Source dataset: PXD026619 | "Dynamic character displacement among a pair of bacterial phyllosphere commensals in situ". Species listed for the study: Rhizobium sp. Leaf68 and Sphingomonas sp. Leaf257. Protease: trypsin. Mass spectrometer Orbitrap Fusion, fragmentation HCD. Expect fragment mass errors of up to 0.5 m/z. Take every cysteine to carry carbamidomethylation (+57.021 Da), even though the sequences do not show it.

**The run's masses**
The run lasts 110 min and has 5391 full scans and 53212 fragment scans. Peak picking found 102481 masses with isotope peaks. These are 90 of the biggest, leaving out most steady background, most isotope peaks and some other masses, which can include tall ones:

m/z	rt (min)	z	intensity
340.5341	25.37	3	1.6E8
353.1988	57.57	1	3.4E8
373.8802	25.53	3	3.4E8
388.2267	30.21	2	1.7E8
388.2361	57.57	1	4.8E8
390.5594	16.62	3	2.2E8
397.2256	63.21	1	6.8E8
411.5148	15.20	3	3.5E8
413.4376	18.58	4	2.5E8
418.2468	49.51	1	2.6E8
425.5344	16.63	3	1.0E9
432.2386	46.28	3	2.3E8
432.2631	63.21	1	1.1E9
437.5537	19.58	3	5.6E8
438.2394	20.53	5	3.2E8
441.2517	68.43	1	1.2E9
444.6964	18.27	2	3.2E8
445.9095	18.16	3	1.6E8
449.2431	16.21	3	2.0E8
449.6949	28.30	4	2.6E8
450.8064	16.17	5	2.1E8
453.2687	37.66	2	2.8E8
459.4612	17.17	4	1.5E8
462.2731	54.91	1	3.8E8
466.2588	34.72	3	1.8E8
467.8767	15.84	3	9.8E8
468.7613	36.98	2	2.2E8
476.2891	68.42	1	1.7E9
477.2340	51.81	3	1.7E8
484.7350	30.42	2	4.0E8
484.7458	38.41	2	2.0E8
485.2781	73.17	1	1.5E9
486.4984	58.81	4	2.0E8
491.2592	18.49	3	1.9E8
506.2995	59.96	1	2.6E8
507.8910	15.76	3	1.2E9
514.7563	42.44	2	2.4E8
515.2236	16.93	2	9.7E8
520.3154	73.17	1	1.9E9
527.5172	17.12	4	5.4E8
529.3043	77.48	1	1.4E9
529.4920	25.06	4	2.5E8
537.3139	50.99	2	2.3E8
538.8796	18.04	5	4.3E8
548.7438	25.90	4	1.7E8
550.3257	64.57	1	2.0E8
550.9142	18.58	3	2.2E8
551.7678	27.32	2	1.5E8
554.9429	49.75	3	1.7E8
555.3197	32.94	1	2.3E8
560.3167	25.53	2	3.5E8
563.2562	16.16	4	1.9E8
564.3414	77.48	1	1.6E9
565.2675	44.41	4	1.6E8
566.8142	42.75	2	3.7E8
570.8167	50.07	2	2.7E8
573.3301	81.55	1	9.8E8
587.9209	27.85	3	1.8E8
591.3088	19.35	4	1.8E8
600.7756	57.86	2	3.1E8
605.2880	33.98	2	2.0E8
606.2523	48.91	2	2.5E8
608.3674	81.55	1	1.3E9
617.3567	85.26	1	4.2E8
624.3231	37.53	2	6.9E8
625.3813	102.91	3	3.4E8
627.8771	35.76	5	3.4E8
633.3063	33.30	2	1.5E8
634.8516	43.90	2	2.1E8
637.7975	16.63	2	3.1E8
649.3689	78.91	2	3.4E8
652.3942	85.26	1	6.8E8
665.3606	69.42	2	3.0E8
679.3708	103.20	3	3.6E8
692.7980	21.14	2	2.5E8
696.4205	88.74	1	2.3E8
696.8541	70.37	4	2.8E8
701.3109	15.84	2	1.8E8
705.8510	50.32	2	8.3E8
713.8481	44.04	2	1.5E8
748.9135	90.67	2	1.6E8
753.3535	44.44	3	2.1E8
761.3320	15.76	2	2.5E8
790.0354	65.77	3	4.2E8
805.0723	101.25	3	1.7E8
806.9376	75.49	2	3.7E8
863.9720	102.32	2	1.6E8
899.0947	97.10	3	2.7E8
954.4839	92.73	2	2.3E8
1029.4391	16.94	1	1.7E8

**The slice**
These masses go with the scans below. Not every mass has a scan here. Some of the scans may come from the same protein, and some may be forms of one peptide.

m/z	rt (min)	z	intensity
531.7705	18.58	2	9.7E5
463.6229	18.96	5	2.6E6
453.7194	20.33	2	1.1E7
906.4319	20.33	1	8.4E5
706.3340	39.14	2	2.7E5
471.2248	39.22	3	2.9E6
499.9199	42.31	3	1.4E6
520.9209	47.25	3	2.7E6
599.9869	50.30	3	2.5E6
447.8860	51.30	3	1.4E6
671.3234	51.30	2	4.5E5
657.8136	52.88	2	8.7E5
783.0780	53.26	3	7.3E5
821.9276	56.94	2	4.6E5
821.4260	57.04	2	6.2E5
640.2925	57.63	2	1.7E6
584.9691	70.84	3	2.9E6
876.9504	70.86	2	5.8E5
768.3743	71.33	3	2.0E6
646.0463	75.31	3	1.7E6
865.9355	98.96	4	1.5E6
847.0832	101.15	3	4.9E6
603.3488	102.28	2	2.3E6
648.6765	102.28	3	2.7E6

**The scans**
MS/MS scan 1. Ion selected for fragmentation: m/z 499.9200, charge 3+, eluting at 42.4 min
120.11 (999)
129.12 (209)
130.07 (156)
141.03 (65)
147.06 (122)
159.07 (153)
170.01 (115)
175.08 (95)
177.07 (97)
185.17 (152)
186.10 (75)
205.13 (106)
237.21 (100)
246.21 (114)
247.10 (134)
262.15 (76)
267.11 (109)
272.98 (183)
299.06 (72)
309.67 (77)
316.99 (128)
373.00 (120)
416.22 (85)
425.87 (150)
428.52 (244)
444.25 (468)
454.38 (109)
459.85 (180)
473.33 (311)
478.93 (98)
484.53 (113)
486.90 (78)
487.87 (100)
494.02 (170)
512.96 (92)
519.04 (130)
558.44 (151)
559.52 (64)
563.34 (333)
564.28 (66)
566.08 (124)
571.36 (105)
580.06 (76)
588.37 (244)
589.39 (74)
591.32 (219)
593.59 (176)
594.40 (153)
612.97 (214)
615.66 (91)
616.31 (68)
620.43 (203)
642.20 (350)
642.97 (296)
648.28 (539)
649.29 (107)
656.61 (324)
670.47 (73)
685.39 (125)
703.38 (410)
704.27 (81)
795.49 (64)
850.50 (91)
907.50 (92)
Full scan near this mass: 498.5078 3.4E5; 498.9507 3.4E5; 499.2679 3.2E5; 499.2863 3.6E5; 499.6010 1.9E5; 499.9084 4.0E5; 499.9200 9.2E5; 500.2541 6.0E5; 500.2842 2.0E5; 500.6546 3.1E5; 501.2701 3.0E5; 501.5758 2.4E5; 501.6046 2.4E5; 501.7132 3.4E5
First choice: RSEAFGFDDGRLK (99%)
Source protein: Metalloprotease TldD (tldD, A0A7Y7QUV5, Sphingomonas sanguinis)
Fragment matches:
147.06	y1
473.33	y4
237.21	y4^2
588.37	y5
703.38	y6
850.50	y7
425.87	y7^2
907.50	y8
454.38	y8^2
563.34	y10^2
444.25	b4
591.32	b5
648.28	b6
795.49	b7
571.36	y5-NH3
685.39	y6-H2O
129.12	a1 or y1-H2O
416.22	y3 or a4
494.02	parent-H2O^3
120.11	F immonium
589.39	y5 13C
649.29	b6 13C
704.27	y6 13C

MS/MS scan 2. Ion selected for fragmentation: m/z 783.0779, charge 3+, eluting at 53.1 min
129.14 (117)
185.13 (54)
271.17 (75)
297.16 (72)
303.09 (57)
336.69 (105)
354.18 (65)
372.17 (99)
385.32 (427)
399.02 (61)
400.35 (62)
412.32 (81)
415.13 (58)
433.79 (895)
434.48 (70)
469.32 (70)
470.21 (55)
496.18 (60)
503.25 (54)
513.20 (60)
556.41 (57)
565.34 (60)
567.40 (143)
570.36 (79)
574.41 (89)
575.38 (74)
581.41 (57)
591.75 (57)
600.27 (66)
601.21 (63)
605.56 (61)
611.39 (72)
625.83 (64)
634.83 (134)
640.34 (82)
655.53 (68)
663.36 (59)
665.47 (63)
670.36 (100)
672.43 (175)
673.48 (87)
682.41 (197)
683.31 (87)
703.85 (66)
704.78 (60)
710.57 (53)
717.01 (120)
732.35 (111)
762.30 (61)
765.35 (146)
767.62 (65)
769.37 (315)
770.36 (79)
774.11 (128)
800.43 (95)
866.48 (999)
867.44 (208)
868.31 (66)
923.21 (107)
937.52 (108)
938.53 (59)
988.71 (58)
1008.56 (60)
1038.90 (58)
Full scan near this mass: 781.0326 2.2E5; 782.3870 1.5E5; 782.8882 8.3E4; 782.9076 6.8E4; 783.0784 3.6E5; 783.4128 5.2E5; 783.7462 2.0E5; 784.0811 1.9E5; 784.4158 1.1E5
First choice: AAQTMALIDPAKGAAAPPPQGTNR (99%)
Source protein: Metalloprotease TldD (tldD, A0A7Y7QUV5, Sphingomonas sanguinis)
Fragment matches:
672.43	y6
336.69	y6^2
769.37	y7
385.32	y7^2
866.48	y8
433.79	y8^2
937.52	y9
469.32	y9^2
1008.56	y10
717.01	y15^2
923.21	y19^2
988.71	y20^2
372.17	b4
503.25	b5
574.41	b6
800.43	b8
634.83	b13^2
354.18	b4-H2O
732.35	b16-H2O^2
670.36	b14^2 or b7-NH3
673.48	y6 13C
770.36	y7 13C
867.44	y8 13C
938.53	y9 13C

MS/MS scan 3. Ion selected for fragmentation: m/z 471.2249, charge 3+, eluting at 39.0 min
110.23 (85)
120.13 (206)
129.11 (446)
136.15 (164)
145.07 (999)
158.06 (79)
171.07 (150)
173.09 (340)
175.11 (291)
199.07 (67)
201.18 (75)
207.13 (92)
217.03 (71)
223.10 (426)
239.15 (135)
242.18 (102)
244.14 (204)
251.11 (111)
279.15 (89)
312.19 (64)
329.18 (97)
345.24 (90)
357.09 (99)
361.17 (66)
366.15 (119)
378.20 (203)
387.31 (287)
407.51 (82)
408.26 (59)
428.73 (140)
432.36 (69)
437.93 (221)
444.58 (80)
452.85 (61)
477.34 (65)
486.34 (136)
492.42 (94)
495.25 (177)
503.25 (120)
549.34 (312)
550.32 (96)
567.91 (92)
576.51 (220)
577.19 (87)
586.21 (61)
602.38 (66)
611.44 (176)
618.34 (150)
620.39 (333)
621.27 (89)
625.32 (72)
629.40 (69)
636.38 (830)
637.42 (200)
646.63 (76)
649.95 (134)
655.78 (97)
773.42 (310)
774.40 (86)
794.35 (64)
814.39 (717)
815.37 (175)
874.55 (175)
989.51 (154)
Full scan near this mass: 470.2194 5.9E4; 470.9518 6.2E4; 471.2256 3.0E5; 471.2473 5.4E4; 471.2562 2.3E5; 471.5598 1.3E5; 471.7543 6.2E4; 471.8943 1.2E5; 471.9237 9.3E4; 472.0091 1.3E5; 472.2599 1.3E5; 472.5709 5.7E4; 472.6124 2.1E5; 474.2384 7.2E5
First choice: TASYDTHSGFGLR (99%)
Source protein: Metalloprotease TldD (tldD, A0A7Y7QUV5, Sphingomonas sanguinis)
Fragment matches:
175.11	y1
345.24	y3
492.42	y4
549.34	y5
636.38	y6
773.42	y7
387.31	y7^2
874.55	y8
437.93	y8^2
989.51	y9
495.25	y9^2
620.39	y11^2
655.78	y12^2
173.09	b2
432.36	b8^2
158.06	y1-NH3
618.34	y6-H2O
486.34	y9-H2O^2
567.91	y10-H2O^2
242.18	b3-H2O
145.07	a2
110.23	H immonium
120.13	F immonium
136.15	Y immonium
550.32	y5 13C
637.42	y6 13C
774.40	y7 13C

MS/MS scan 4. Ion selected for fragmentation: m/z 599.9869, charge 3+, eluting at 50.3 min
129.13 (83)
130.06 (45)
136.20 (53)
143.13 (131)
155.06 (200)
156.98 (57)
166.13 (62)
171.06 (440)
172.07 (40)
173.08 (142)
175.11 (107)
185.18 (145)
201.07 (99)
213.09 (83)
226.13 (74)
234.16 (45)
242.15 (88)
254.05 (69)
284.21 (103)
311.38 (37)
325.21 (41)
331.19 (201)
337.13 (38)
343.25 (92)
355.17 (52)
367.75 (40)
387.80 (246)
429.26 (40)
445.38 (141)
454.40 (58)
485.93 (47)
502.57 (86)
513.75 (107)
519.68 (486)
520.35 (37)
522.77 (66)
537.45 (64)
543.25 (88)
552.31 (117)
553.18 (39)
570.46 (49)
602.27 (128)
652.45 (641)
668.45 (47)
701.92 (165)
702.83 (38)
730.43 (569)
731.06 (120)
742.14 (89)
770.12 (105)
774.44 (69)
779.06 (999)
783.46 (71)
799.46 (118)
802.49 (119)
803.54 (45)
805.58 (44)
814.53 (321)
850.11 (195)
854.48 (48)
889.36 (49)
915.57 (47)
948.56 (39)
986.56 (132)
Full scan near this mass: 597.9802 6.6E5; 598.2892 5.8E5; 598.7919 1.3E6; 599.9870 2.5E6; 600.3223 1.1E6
First choice: VAAPGVTVVDDGSLADRR (99%)
Source protein: Metalloprotease TldD (tldD, A0A7Y7QUV5, Sphingomonas sanguinis)
Fragment matches:
175.11	y1
331.19	y2
166.13	y2^2
774.44	y7
387.80	y7^2
889.36	y8
445.38	y8^2
502.57	y9^2
552.31	y10^2
602.27	y11^2
652.45	y12^2
701.92	y13^2
730.43	y14^2
779.06	y15^2
519.68	y15^3
814.53	y16^2
850.11	y17^2
171.06	b2
242.15	b3
770.12	y15-H2O^2
143.13	a2
543.25	y10-H2O^2 or y16^3

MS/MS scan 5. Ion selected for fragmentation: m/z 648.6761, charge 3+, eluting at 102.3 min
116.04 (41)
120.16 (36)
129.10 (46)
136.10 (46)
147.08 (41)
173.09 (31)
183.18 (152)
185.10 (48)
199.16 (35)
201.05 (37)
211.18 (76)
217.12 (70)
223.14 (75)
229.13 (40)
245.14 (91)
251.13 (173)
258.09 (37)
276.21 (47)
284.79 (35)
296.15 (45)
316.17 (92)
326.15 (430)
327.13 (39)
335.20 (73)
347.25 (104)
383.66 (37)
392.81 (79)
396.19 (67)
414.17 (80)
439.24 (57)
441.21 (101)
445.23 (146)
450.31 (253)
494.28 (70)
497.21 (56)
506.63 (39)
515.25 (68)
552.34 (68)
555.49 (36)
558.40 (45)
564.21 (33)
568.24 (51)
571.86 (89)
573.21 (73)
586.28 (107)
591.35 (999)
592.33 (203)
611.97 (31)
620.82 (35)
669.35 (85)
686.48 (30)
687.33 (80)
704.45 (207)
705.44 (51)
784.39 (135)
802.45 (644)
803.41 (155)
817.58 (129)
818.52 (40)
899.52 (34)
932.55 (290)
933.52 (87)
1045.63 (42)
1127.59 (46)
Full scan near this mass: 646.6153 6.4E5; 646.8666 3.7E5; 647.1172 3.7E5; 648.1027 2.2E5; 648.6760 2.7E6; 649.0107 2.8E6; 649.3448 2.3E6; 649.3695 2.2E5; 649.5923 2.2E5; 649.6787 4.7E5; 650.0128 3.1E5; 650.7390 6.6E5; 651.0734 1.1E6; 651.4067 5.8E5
First choice: HLYTATDPLDLIPFAEK (99%)
Source protein: Metalloprotease TldD (tldD, A0A7Y7QUV5, Sphingomonas sanguinis)
Fragment matches:
147.08	y1
276.21	y2
347.25	y3
494.28	y4
591.35	y5
296.15	y5^2
704.45	y6
817.58	y7
932.55	y8
1045.63	y9
571.86	y10^2
251.13	b2
414.17	b3
515.25	b4
586.28	b5
687.33	b6
802.45	b7
450.31	b8^2
1127.59	b10
564.21	b10^2
129.10	y1-H2O
686.48	y6-H2O
396.19	b3-H2O
568.24	b5-H2O
669.35	b6-H2O
784.39	b7-H2O
441.21	b8-H2O^2
223.14	a2
120.16	F immonium
136.10	Y immonium
592.33	y5 13C
705.44	y6 13C
803.41	b7 13C
818.52	y7 13C
933.52	y8 13C

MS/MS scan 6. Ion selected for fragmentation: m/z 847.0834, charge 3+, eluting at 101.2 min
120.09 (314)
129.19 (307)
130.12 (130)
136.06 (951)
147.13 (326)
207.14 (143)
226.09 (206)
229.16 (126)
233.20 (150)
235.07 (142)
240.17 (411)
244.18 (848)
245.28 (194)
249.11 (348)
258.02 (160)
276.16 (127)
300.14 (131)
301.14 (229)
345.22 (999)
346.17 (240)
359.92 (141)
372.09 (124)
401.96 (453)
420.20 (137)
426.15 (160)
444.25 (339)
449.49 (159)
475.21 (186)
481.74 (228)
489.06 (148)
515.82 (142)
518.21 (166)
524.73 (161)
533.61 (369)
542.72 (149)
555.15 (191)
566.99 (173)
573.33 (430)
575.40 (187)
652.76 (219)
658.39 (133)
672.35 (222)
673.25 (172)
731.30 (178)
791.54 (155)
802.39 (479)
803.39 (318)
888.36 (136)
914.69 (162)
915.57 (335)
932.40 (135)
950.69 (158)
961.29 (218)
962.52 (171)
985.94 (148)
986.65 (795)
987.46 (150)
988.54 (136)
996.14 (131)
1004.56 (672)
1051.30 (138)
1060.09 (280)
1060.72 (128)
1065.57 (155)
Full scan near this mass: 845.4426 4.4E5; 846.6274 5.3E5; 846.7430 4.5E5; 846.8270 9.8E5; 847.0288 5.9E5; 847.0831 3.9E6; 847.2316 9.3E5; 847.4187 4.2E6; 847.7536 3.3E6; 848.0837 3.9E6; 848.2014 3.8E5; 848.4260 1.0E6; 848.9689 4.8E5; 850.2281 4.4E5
First choice: KMTLEQAIAYIDDDEMVEVTPK (99%)
Source protein: Large ribosomal subunit assembly factor BipA (typA, A0A147HUT3, Sphingomonas sanguinis)
Fragment matches:
147.13	y1
244.18	y2
345.22	y3
444.25	y4
573.33	y5
672.35	y6
932.40	y8
731.30	b6
802.39	b7
401.96	b7^2
915.57	b8
986.65	b9
129.19	y1-H2O
575.40	b10^2 or a5
136.06	Y immonium
987.46	b9 13C

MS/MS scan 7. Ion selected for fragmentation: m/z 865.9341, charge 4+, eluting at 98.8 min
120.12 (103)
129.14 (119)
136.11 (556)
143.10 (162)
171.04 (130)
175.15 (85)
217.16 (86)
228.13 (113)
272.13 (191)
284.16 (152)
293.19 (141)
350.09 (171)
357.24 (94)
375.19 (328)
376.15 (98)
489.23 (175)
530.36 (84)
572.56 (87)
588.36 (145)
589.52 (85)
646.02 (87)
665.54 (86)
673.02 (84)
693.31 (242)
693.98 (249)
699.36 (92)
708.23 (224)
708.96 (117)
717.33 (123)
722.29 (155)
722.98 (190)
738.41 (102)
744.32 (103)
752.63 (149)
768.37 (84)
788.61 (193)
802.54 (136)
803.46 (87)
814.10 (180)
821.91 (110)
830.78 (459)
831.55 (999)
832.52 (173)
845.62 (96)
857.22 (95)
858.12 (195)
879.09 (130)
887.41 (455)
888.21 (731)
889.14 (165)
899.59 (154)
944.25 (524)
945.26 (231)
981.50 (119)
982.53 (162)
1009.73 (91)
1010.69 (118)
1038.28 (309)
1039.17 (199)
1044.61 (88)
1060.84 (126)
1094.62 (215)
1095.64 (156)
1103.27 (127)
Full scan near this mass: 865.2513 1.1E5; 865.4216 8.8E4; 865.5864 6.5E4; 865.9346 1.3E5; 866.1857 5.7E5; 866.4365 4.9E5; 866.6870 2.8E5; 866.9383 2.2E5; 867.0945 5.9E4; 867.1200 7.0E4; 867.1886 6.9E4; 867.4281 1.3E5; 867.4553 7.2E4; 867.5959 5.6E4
First choice: GILFVGHGEALYEGMIIGENAKTDDLEVNPMK (80%); GILFVGHGEALYEGMIVGENAKTEDLEVNPMK (20%)
Source protein: Large ribosomal subunit assembly factor BipA (typA, A0A147HUT3, Sphingomonas sanguinis), if the peptide is right
Fragment matches (first sequence):
375.19	y3
489.23	y4
588.36	y5
717.33	y6
802.54	y14^2
830.78	y15^2
887.41	y16^2
944.25	y17^2
1009.73	y18^2
1038.28	y19^2
171.04	b2
284.16	b3
530.36	b5
981.50	b10
1094.62	b11
693.98	b13^2
699.36	y6-H2O
143.10	a2
120.12	F immonium
136.11	Y immonium
376.15	y3 13C
1095.64	b11 13C

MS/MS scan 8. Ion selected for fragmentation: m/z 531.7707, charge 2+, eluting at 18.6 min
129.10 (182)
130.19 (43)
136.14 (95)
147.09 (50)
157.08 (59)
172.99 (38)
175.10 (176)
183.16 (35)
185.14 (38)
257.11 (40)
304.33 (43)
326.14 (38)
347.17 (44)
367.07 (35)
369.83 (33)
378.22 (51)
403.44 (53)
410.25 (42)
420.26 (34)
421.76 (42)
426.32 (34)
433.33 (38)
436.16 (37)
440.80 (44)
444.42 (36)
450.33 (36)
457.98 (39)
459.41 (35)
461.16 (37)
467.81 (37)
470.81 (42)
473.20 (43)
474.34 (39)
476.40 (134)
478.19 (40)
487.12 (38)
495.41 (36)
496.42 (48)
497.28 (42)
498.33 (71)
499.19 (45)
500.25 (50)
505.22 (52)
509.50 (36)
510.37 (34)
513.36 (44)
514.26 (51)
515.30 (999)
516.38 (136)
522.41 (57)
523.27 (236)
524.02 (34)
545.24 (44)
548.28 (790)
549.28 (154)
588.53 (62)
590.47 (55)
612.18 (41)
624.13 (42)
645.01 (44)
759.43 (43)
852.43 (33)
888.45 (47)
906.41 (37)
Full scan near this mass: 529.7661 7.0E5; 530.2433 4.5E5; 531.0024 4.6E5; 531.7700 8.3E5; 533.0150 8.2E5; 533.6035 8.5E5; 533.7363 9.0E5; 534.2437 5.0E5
First choice: RYLDPNER (99%)
Source protein: Large ribosomal subunit assembly factor BipA (typA, A0A147HUT3, Sphingomonas sanguinis)
Fragment matches:
175.10	y1
515.30	y4
906.41	y7
433.33	b3
548.28	b4
759.43	b6
157.08	y1-H2O
129.10	a1
136.14	Y immonium
516.38	y4 13C
549.28	b4 13C

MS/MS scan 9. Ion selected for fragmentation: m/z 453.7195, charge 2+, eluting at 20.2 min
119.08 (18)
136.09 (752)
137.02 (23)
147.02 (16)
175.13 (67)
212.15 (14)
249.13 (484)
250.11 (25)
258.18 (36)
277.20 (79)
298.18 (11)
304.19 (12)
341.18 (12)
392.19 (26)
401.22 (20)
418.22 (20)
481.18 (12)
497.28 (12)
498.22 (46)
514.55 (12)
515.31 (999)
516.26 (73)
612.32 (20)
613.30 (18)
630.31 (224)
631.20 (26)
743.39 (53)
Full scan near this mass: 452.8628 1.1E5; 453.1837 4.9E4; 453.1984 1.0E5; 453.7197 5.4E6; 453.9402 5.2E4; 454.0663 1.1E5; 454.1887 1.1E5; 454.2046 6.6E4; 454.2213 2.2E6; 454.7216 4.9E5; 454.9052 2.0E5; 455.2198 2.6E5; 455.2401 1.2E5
Against scan 8, this peptide measures about 156.10 Da lighter. Recurring here: scan 8's y1 and y4. Shifted by that mass: scan 8's b3 to 277.20 (b2 here), b4 to 392.19 (b3 here).
First choice: YLDPNER (99%)
Source protein: Large ribosomal subunit assembly factor BipA (typA, A0A147HUT3, Sphingomonas sanguinis)
Fragment matches:
175.13	y1
304.19	y2
418.22	y3
515.31	y4
258.18	y4^2
630.31	y5
743.39	y6
277.20	b2
392.19	b3
401.22	y3-NH3
497.28	y4-H2O
498.22	y4-NH3
612.32	y5-H2O
249.13	a2
516.26	y4 13C
631.20	y5 13C

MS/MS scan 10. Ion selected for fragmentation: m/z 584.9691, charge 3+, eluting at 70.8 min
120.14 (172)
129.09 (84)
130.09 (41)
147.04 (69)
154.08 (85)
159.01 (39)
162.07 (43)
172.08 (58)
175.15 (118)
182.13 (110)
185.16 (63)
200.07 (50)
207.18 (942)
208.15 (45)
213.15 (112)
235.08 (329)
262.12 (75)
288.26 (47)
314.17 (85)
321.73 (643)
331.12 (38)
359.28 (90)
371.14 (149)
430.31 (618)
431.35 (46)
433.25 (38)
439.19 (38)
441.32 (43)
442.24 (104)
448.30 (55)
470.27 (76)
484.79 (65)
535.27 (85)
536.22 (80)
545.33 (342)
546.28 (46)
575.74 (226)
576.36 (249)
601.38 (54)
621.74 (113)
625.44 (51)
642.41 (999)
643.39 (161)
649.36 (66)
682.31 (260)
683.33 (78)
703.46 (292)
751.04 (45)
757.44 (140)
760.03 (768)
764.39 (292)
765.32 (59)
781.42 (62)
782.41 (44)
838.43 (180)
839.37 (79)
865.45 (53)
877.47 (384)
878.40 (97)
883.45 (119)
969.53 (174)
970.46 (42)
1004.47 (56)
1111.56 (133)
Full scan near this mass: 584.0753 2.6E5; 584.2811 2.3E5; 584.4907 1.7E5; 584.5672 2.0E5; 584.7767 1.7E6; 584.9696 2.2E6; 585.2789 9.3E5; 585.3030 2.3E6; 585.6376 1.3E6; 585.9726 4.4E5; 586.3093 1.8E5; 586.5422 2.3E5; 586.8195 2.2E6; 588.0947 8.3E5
First choice: SFLYRDTLDPDAALR (99%)
Source protein: Metalloprotease TldD (tldD, A0A7Y7QUV5, Sphingomonas sanguinis)
Fragment matches:
175.15	y1
288.26	y2
359.28	y3
430.31	y4
545.33	y5
642.41	y6
321.73	y6^2
757.44	y7
621.74	y11^2
703.46	y12^2
760.03	y13^2
235.08	b2
782.41	b6
883.45	b7
442.24	b7^2
1111.56	b9
625.44	y6-NH3
751.04	y13-H2O^2
649.36	b5-H2O
764.39	b6-H2O
865.45	b7-H2O
433.25	b7-H2O^2
207.18	a2
535.27	y10-NH3^2 or y10-H2O^2
120.14	F immonium
431.35	y4 13C
546.28	y5 13C
643.39	y6 13C

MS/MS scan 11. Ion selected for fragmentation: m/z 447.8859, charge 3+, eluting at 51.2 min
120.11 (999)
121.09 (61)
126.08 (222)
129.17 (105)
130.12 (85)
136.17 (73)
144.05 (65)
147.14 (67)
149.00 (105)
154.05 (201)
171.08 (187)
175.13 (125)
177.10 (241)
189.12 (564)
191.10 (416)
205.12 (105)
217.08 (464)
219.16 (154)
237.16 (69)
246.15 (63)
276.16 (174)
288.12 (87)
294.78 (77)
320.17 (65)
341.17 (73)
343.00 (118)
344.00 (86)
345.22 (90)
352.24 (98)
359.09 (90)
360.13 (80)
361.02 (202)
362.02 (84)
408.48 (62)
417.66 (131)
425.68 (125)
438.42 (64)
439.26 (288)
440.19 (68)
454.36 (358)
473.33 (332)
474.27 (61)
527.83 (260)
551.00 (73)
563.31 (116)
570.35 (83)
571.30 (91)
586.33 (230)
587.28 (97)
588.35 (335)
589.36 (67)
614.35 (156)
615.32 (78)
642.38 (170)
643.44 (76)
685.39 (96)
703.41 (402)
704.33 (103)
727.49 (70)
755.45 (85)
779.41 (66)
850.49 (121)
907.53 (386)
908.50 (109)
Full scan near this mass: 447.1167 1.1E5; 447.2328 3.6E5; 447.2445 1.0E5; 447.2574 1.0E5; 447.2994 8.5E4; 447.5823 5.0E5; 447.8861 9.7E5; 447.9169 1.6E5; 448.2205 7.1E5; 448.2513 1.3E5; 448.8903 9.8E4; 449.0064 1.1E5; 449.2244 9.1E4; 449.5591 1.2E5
Against scan 1, this peptide measures about 156.10 Da lighter. The peaks in common include that scan's y4^2, y5, y6, y7, y7^2, y8, y8^2 and y10^2. Shifted by that mass: that scan's b4 to 288.12 (b3 here).
First choice: SEAFGFDDGRLK (99%)
Source protein: Metalloprotease TldD (tldD, A0A7Y7QUV5, Sphingomonas sanguinis)
Fragment matches:
147.14	y1
473.33	y4
237.16	y4^2
588.35	y5
294.78	y5^2
703.41	y6
850.49	y7
425.68	y7^2
907.53	y8
454.36	y8^2
527.83	y9^2
563.31	y10^2
217.08	b2
288.12	b3
320.17	b6^2
129.17	y1-H2O
570.35	y5-H2O
571.30	y5-NH3
685.39	y6-H2O
189.12	a2
352.24	y6^2 or y9^3
120.11	F immonium
704.33	y6 13C
908.50	y8 13C

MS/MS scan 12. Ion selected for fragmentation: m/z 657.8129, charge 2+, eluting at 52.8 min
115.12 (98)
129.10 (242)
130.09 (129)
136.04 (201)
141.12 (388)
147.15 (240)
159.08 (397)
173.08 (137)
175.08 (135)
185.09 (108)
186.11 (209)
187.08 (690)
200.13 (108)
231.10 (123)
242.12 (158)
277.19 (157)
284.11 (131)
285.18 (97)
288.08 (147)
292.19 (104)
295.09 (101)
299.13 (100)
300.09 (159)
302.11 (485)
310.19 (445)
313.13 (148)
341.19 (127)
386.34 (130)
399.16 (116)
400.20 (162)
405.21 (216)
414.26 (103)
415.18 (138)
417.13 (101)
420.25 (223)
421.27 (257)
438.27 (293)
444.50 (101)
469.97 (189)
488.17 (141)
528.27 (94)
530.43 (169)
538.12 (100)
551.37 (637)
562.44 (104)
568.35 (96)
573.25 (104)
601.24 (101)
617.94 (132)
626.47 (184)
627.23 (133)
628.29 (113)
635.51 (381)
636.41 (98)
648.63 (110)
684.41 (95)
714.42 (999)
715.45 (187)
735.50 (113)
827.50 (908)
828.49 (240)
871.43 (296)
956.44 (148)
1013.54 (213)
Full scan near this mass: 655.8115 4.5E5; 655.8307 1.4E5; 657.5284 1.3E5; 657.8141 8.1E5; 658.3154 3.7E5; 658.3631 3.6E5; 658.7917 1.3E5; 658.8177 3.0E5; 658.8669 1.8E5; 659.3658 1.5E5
First choice: ADDGELYLQYK (99%)
Source protein: Metalloprotease TldD (tldD, A0A7Y7QUV5, Sphingomonas sanguinis)
Fragment matches:
147.15	y1
310.19	y2
438.27	y3
551.37	y4
714.42	y5
827.50	y6
414.26	y6^2
956.44	y7
1013.54	y8
187.08	b2
302.11	b3
488.17	b5
601.24	b6
129.10	y1-H2O
292.19	y2-H2O
420.25	y3-H2O
421.27	y3-NH3
284.11	b3-H2O
341.19	b4-H2O
159.08	a2
136.04	Y immonium
715.45	y5 13C
828.49	y6 13C

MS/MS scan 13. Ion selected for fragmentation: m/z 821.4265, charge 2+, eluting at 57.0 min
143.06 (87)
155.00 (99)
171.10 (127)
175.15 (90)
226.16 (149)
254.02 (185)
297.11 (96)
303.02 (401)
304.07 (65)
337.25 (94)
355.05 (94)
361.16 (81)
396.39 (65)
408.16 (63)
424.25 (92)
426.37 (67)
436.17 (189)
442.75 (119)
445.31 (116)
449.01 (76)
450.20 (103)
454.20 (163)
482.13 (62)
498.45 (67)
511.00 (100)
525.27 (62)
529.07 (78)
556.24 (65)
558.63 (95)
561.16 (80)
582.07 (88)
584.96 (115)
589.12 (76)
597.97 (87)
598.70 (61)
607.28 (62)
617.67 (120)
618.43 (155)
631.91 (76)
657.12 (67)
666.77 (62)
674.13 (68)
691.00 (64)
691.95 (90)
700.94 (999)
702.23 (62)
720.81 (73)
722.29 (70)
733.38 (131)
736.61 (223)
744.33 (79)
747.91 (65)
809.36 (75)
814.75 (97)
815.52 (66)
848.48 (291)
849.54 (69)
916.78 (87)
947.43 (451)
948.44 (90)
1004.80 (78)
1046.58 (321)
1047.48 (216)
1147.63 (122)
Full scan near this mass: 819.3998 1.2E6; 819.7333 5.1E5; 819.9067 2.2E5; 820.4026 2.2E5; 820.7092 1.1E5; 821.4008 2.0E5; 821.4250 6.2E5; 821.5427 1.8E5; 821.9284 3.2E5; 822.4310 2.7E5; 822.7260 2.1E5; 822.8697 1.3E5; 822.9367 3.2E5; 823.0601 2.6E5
Relative to scan 4, the neutral mass is about 156.10 Da lighter. Recurring here: that scan's b2 and y1. Shifted by that mass, divided by the ion's charge: scan 4's y7 to 618.43 (y6 here), y8 to 733.38 (y7 here), y15^2 to 700.94 (y14^2 here), y16^2 to 736.61 (y15^2 here).
First choice: VAAPGVTVVDDGSLADR (99%)
Source protein: Metalloprotease TldD (tldD, A0A7Y7QUV5, Sphingomonas sanguinis)
Fragment matches:
175.15	y1
361.16	y3
618.43	y6
733.38	y7
848.48	y8
947.43	y9
1046.58	y10
1147.63	y11
700.94	y14^2
736.61	y15^2
171.10	b2
396.39	b5
691.95	y14-H2O^2
143.06	a2
849.54	y8 13C
948.44	y9 13C
1047.48	y10 13C

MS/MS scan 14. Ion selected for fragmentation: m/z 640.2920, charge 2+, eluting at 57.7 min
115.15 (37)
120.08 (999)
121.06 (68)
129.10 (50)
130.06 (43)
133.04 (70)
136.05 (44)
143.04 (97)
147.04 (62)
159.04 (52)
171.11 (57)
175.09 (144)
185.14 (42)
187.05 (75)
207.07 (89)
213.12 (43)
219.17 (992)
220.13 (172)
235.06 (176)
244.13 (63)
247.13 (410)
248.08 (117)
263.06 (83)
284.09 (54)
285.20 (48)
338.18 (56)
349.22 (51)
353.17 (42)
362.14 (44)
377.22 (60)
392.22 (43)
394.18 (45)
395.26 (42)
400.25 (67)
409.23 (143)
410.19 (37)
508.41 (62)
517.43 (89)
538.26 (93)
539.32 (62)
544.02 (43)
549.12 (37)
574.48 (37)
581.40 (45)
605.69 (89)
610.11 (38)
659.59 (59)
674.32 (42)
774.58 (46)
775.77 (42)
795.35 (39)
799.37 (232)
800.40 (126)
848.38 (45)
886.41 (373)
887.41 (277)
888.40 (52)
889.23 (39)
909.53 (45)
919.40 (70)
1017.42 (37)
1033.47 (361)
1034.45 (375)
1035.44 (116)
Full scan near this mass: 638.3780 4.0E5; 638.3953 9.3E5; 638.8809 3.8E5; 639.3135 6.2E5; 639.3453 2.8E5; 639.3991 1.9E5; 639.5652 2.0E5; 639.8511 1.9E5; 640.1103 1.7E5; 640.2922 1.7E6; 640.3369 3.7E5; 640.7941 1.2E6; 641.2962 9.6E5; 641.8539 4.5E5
First choice: FVFSCTEAYR (99%)
Source protein: Metalloprotease TldD (tldD, A0A7Y7QUV5, Sphingomonas sanguinis)
Fragment matches:
175.09	y1
338.18	y2
409.23	y3
538.26	y4
799.37	y6
400.25	y6^2
886.41	y7
1033.47	y8
517.43	y8^2
247.13	b2
394.18	b3
392.22	y3-NH3
219.17	a2
136.05	Y immonium
410.19	y3 13C
800.40	y6 13C

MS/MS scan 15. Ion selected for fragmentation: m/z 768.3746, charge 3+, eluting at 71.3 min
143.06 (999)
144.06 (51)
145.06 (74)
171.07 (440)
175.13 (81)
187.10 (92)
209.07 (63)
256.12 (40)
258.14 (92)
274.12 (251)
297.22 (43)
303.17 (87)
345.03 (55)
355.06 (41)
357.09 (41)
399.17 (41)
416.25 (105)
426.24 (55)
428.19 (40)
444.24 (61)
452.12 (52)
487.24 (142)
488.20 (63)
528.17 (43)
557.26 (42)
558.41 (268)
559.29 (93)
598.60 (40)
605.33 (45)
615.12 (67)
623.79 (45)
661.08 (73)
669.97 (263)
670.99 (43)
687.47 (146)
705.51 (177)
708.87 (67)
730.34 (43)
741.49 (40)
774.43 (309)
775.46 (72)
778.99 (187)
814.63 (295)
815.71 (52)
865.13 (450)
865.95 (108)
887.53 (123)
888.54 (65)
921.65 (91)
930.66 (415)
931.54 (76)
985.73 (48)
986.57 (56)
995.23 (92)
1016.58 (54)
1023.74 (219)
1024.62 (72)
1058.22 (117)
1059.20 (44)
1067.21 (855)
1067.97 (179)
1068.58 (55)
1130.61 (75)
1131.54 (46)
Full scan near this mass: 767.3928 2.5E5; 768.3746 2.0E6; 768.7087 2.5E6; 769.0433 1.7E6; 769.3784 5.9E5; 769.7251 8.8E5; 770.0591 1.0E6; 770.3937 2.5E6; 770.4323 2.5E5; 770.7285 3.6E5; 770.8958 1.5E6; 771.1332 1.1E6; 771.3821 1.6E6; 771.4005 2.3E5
First choice: AVSGEMTAFAHANELSEAAIQR (99%)
Source protein: Metalloprotease TldD (tldD, A0A7Y7QUV5, Sphingomonas sanguinis)
Fragment matches:
175.13	y1
303.17	y2
416.25	y3
487.24	y4
558.41	y5
687.47	y6
774.43	y7
887.53	y8
1016.58	y9
1130.61	y10
669.97	y12^2
705.51	y13^2
778.99	y14^2
814.63	y15^2
865.13	y16^2
930.66	y17^2
995.23	y18^2
1023.74	y19^2
1067.21	y20^2
171.07	b2
258.14	b3
444.24	b5
708.87	b14^2
921.65	y17-H2O^2
1058.22	y20-H2O^2
297.22	b4-H2O
426.24	b5-H2O
557.26	b6-H2O
143.06	a2
488.20	y4 13C
559.29	y5 13C
775.46	y7 13C
888.54	y8 13C
1131.54	y10 13C

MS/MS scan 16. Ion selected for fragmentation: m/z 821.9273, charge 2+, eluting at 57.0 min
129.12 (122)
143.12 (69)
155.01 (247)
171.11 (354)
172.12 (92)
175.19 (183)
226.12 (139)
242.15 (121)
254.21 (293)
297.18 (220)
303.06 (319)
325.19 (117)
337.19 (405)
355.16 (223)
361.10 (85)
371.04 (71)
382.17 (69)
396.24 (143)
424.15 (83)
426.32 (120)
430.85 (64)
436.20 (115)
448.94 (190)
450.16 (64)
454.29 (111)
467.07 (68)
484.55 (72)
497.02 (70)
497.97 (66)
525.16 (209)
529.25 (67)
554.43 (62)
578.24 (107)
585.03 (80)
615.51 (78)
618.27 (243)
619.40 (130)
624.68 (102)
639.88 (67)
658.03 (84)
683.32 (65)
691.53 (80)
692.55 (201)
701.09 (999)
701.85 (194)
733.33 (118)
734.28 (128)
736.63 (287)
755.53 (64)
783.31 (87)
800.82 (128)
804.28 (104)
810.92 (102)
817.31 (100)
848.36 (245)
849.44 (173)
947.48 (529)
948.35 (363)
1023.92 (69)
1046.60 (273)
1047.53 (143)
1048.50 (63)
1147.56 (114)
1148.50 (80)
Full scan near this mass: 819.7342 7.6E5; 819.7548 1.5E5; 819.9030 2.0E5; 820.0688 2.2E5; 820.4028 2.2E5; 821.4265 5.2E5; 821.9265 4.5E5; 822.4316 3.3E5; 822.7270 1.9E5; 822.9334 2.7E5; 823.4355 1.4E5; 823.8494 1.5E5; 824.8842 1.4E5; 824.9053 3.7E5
First choice: VAAPGVTVVDDGSLADR with an M+1 precursor (99%)
Source protein: Metalloprotease TldD (tldD, A0A7Y7QUV5, Sphingomonas sanguinis)
Fragment matches:
175.19	y1
361.10	y3
618.27	y6
733.33	y7
848.36	y8
947.48	y9
1046.60	y10
1147.56	y11
701.09	y14^2
736.63	y15^2
171.11	b2
242.15	b3
396.24	b5
143.12	a2
619.40	y6 13C
948.35	y9 13C
1047.53	y10 13C
1148.50	y11 13C

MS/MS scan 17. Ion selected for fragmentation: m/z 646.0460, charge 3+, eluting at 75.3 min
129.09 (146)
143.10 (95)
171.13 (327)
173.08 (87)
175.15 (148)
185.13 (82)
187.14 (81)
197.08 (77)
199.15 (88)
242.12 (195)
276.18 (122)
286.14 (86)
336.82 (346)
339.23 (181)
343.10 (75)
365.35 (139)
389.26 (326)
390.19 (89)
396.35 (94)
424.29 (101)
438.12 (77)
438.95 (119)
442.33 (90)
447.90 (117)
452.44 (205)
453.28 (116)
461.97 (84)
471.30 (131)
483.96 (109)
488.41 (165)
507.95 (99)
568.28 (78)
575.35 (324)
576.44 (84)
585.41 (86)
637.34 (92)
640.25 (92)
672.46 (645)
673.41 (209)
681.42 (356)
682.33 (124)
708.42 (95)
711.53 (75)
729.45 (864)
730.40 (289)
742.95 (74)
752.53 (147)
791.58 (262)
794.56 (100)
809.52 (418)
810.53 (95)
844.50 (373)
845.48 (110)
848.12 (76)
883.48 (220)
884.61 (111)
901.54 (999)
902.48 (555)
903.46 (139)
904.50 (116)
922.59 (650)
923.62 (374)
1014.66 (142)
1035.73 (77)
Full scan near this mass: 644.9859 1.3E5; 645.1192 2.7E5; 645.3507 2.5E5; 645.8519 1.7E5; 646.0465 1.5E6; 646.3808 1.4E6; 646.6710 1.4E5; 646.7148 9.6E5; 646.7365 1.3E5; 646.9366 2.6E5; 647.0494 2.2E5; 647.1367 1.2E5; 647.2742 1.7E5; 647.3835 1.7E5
First choice: LGAPIKGATLIGDGPSVLTR (99%)
Source protein: Metalloprotease TldD (tldD, A0A7Y7QUV5, Sphingomonas sanguinis)
Fragment matches:
175.15	y1
276.18	y2
389.26	y3
488.41	y4
575.35	y5
672.46	y6
336.82	y6^2
729.45	y7
365.35	y7^2
844.50	y8
901.54	y9
1014.66	y10
507.95	y10^2
742.95	y15^2
848.12	y17^2
171.13	b2
242.12	b3
339.23	b4
452.44	b5
637.34	b7
708.42	b8
809.52	b9
922.59	b10
461.97	b10^2
1035.73	b11
681.42	b15^2
471.30	y4-NH3
711.53	y7-H2O
143.10	a2
424.29	a5
883.48	y9-H2O or y18^2
640.25	parent-H2O^3
390.19	y3 13C
576.44	y5 13C
673.41	y6 13C
730.40	y7 13C
810.53	b9 13C
845.48	y8 13C
902.48	y9 13C
923.62	b10 13C

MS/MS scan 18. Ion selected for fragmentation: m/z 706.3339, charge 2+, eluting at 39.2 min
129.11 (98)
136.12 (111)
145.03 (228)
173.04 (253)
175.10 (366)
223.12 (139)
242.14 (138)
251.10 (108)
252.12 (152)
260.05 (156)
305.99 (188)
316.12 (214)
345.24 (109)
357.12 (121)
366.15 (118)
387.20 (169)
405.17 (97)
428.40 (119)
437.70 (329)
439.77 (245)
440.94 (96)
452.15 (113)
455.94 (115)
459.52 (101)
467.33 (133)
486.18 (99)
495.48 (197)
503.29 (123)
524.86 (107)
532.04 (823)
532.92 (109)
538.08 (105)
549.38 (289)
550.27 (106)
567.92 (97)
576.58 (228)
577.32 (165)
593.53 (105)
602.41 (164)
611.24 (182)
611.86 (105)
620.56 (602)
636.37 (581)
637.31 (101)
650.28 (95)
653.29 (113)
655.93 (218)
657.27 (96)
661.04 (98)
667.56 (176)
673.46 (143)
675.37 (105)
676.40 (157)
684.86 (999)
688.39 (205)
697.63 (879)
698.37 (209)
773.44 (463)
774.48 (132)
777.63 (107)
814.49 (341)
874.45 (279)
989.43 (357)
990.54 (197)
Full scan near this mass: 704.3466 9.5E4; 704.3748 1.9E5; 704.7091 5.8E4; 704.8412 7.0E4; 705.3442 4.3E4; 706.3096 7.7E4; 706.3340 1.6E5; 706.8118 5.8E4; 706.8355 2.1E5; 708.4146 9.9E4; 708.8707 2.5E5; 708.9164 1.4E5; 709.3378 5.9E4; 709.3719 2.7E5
The same neutral mass as scan 3, in a different charge state and at about the same time. Shared peaks include scan 3's y7, y7^2, y8, y8^2, y9, y9^2, y11^2 and y12^2.
First choice: TASYDTHSGFGLR (99%)
Source protein: Metalloprotease TldD (tldD, A0A7Y7QUV5, Sphingomonas sanguinis)
Fragment matches:
175.10	y1
345.24	y3
549.38	y5
636.37	y6
773.44	y7
387.20	y7^2
874.45	y8
437.70	y8^2
989.43	y9
495.48	y9^2
620.56	y11^2
655.93	y12^2
173.04	b2
260.05	b3
538.08	b5
242.14	b3-H2O
405.17	b4-H2O
145.03	a2
611.24	a6 or y11-H2O^2
697.63	parent-H2O^2
136.12	Y immonium
550.27	y5 13C
637.31	y6 13C
774.48	y7 13C
990.54	y9 13C

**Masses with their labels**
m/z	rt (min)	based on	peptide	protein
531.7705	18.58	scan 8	RYLDPNER	typA
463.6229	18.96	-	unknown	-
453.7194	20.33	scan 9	YLDPNER	typA
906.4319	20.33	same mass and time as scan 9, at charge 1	YLDPNER	typA
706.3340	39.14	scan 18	TASYDTHSGFGLR	tldD
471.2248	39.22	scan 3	TASYDTHSGFGLR	tldD
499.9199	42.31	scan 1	RSEAFGFDDGRLK	tldD
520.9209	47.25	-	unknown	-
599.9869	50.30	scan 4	VAAPGVTVVDDGSLADRR	tldD
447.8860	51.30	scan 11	SEAFGFDDGRLK	tldD
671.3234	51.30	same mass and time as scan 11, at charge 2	SEAFGFDDGRLK	tldD
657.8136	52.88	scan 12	ADDGELYLQYK	tldD
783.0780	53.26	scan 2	AAQTMALIDPAKGAAAPPPQGTNR	tldD
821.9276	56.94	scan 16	VAAPGVTVVDDGSLADR with an M+1 precursor	tldD
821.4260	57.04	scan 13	VAAPGVTVVDDGSLADR	tldD
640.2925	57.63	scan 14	FVFSCTEAYR	tldD
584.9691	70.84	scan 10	SFLYRDTLDPDAALR	tldD
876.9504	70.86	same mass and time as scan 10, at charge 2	SFLYRDTLDPDAALR	tldD
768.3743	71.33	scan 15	AVSGEMTAFAHANELSEAAIQR	tldD
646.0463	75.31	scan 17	LGAPIKGATLIGDGPSVLTR	tldD
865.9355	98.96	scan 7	GILFVGHGEALYEGMIIGENAKTDDLEVNPMK (uncertain)	typA, if the peptide is right
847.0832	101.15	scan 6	KMTLEQAIAYIDDDEMVEVTPK	typA
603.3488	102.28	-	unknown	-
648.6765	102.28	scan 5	HLYTATDPLDLIPFAEK	tldD

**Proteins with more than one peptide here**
- Scans 1, 2, 3, 4, 5, 10, 11, 12, 13, 14, 15, 16, 17 and 18: 12 peptides of Metalloprotease TldD (tldD, A0A7Y7QUV5, Sphingomonas sanguinis). These scans cover residues 9-23, 32-131, 282-299, 396-405 and 411-430 of its 477 residues.
- Scans 6, 8 and 9: 3 peptides of Large ribosomal subunit assembly factor BipA (typA, A0A147HUT3, Sphingomonas sanguinis). These scans cover residues 569-590 and 597-604 of its 613 residues. Scan 7 may belong here too.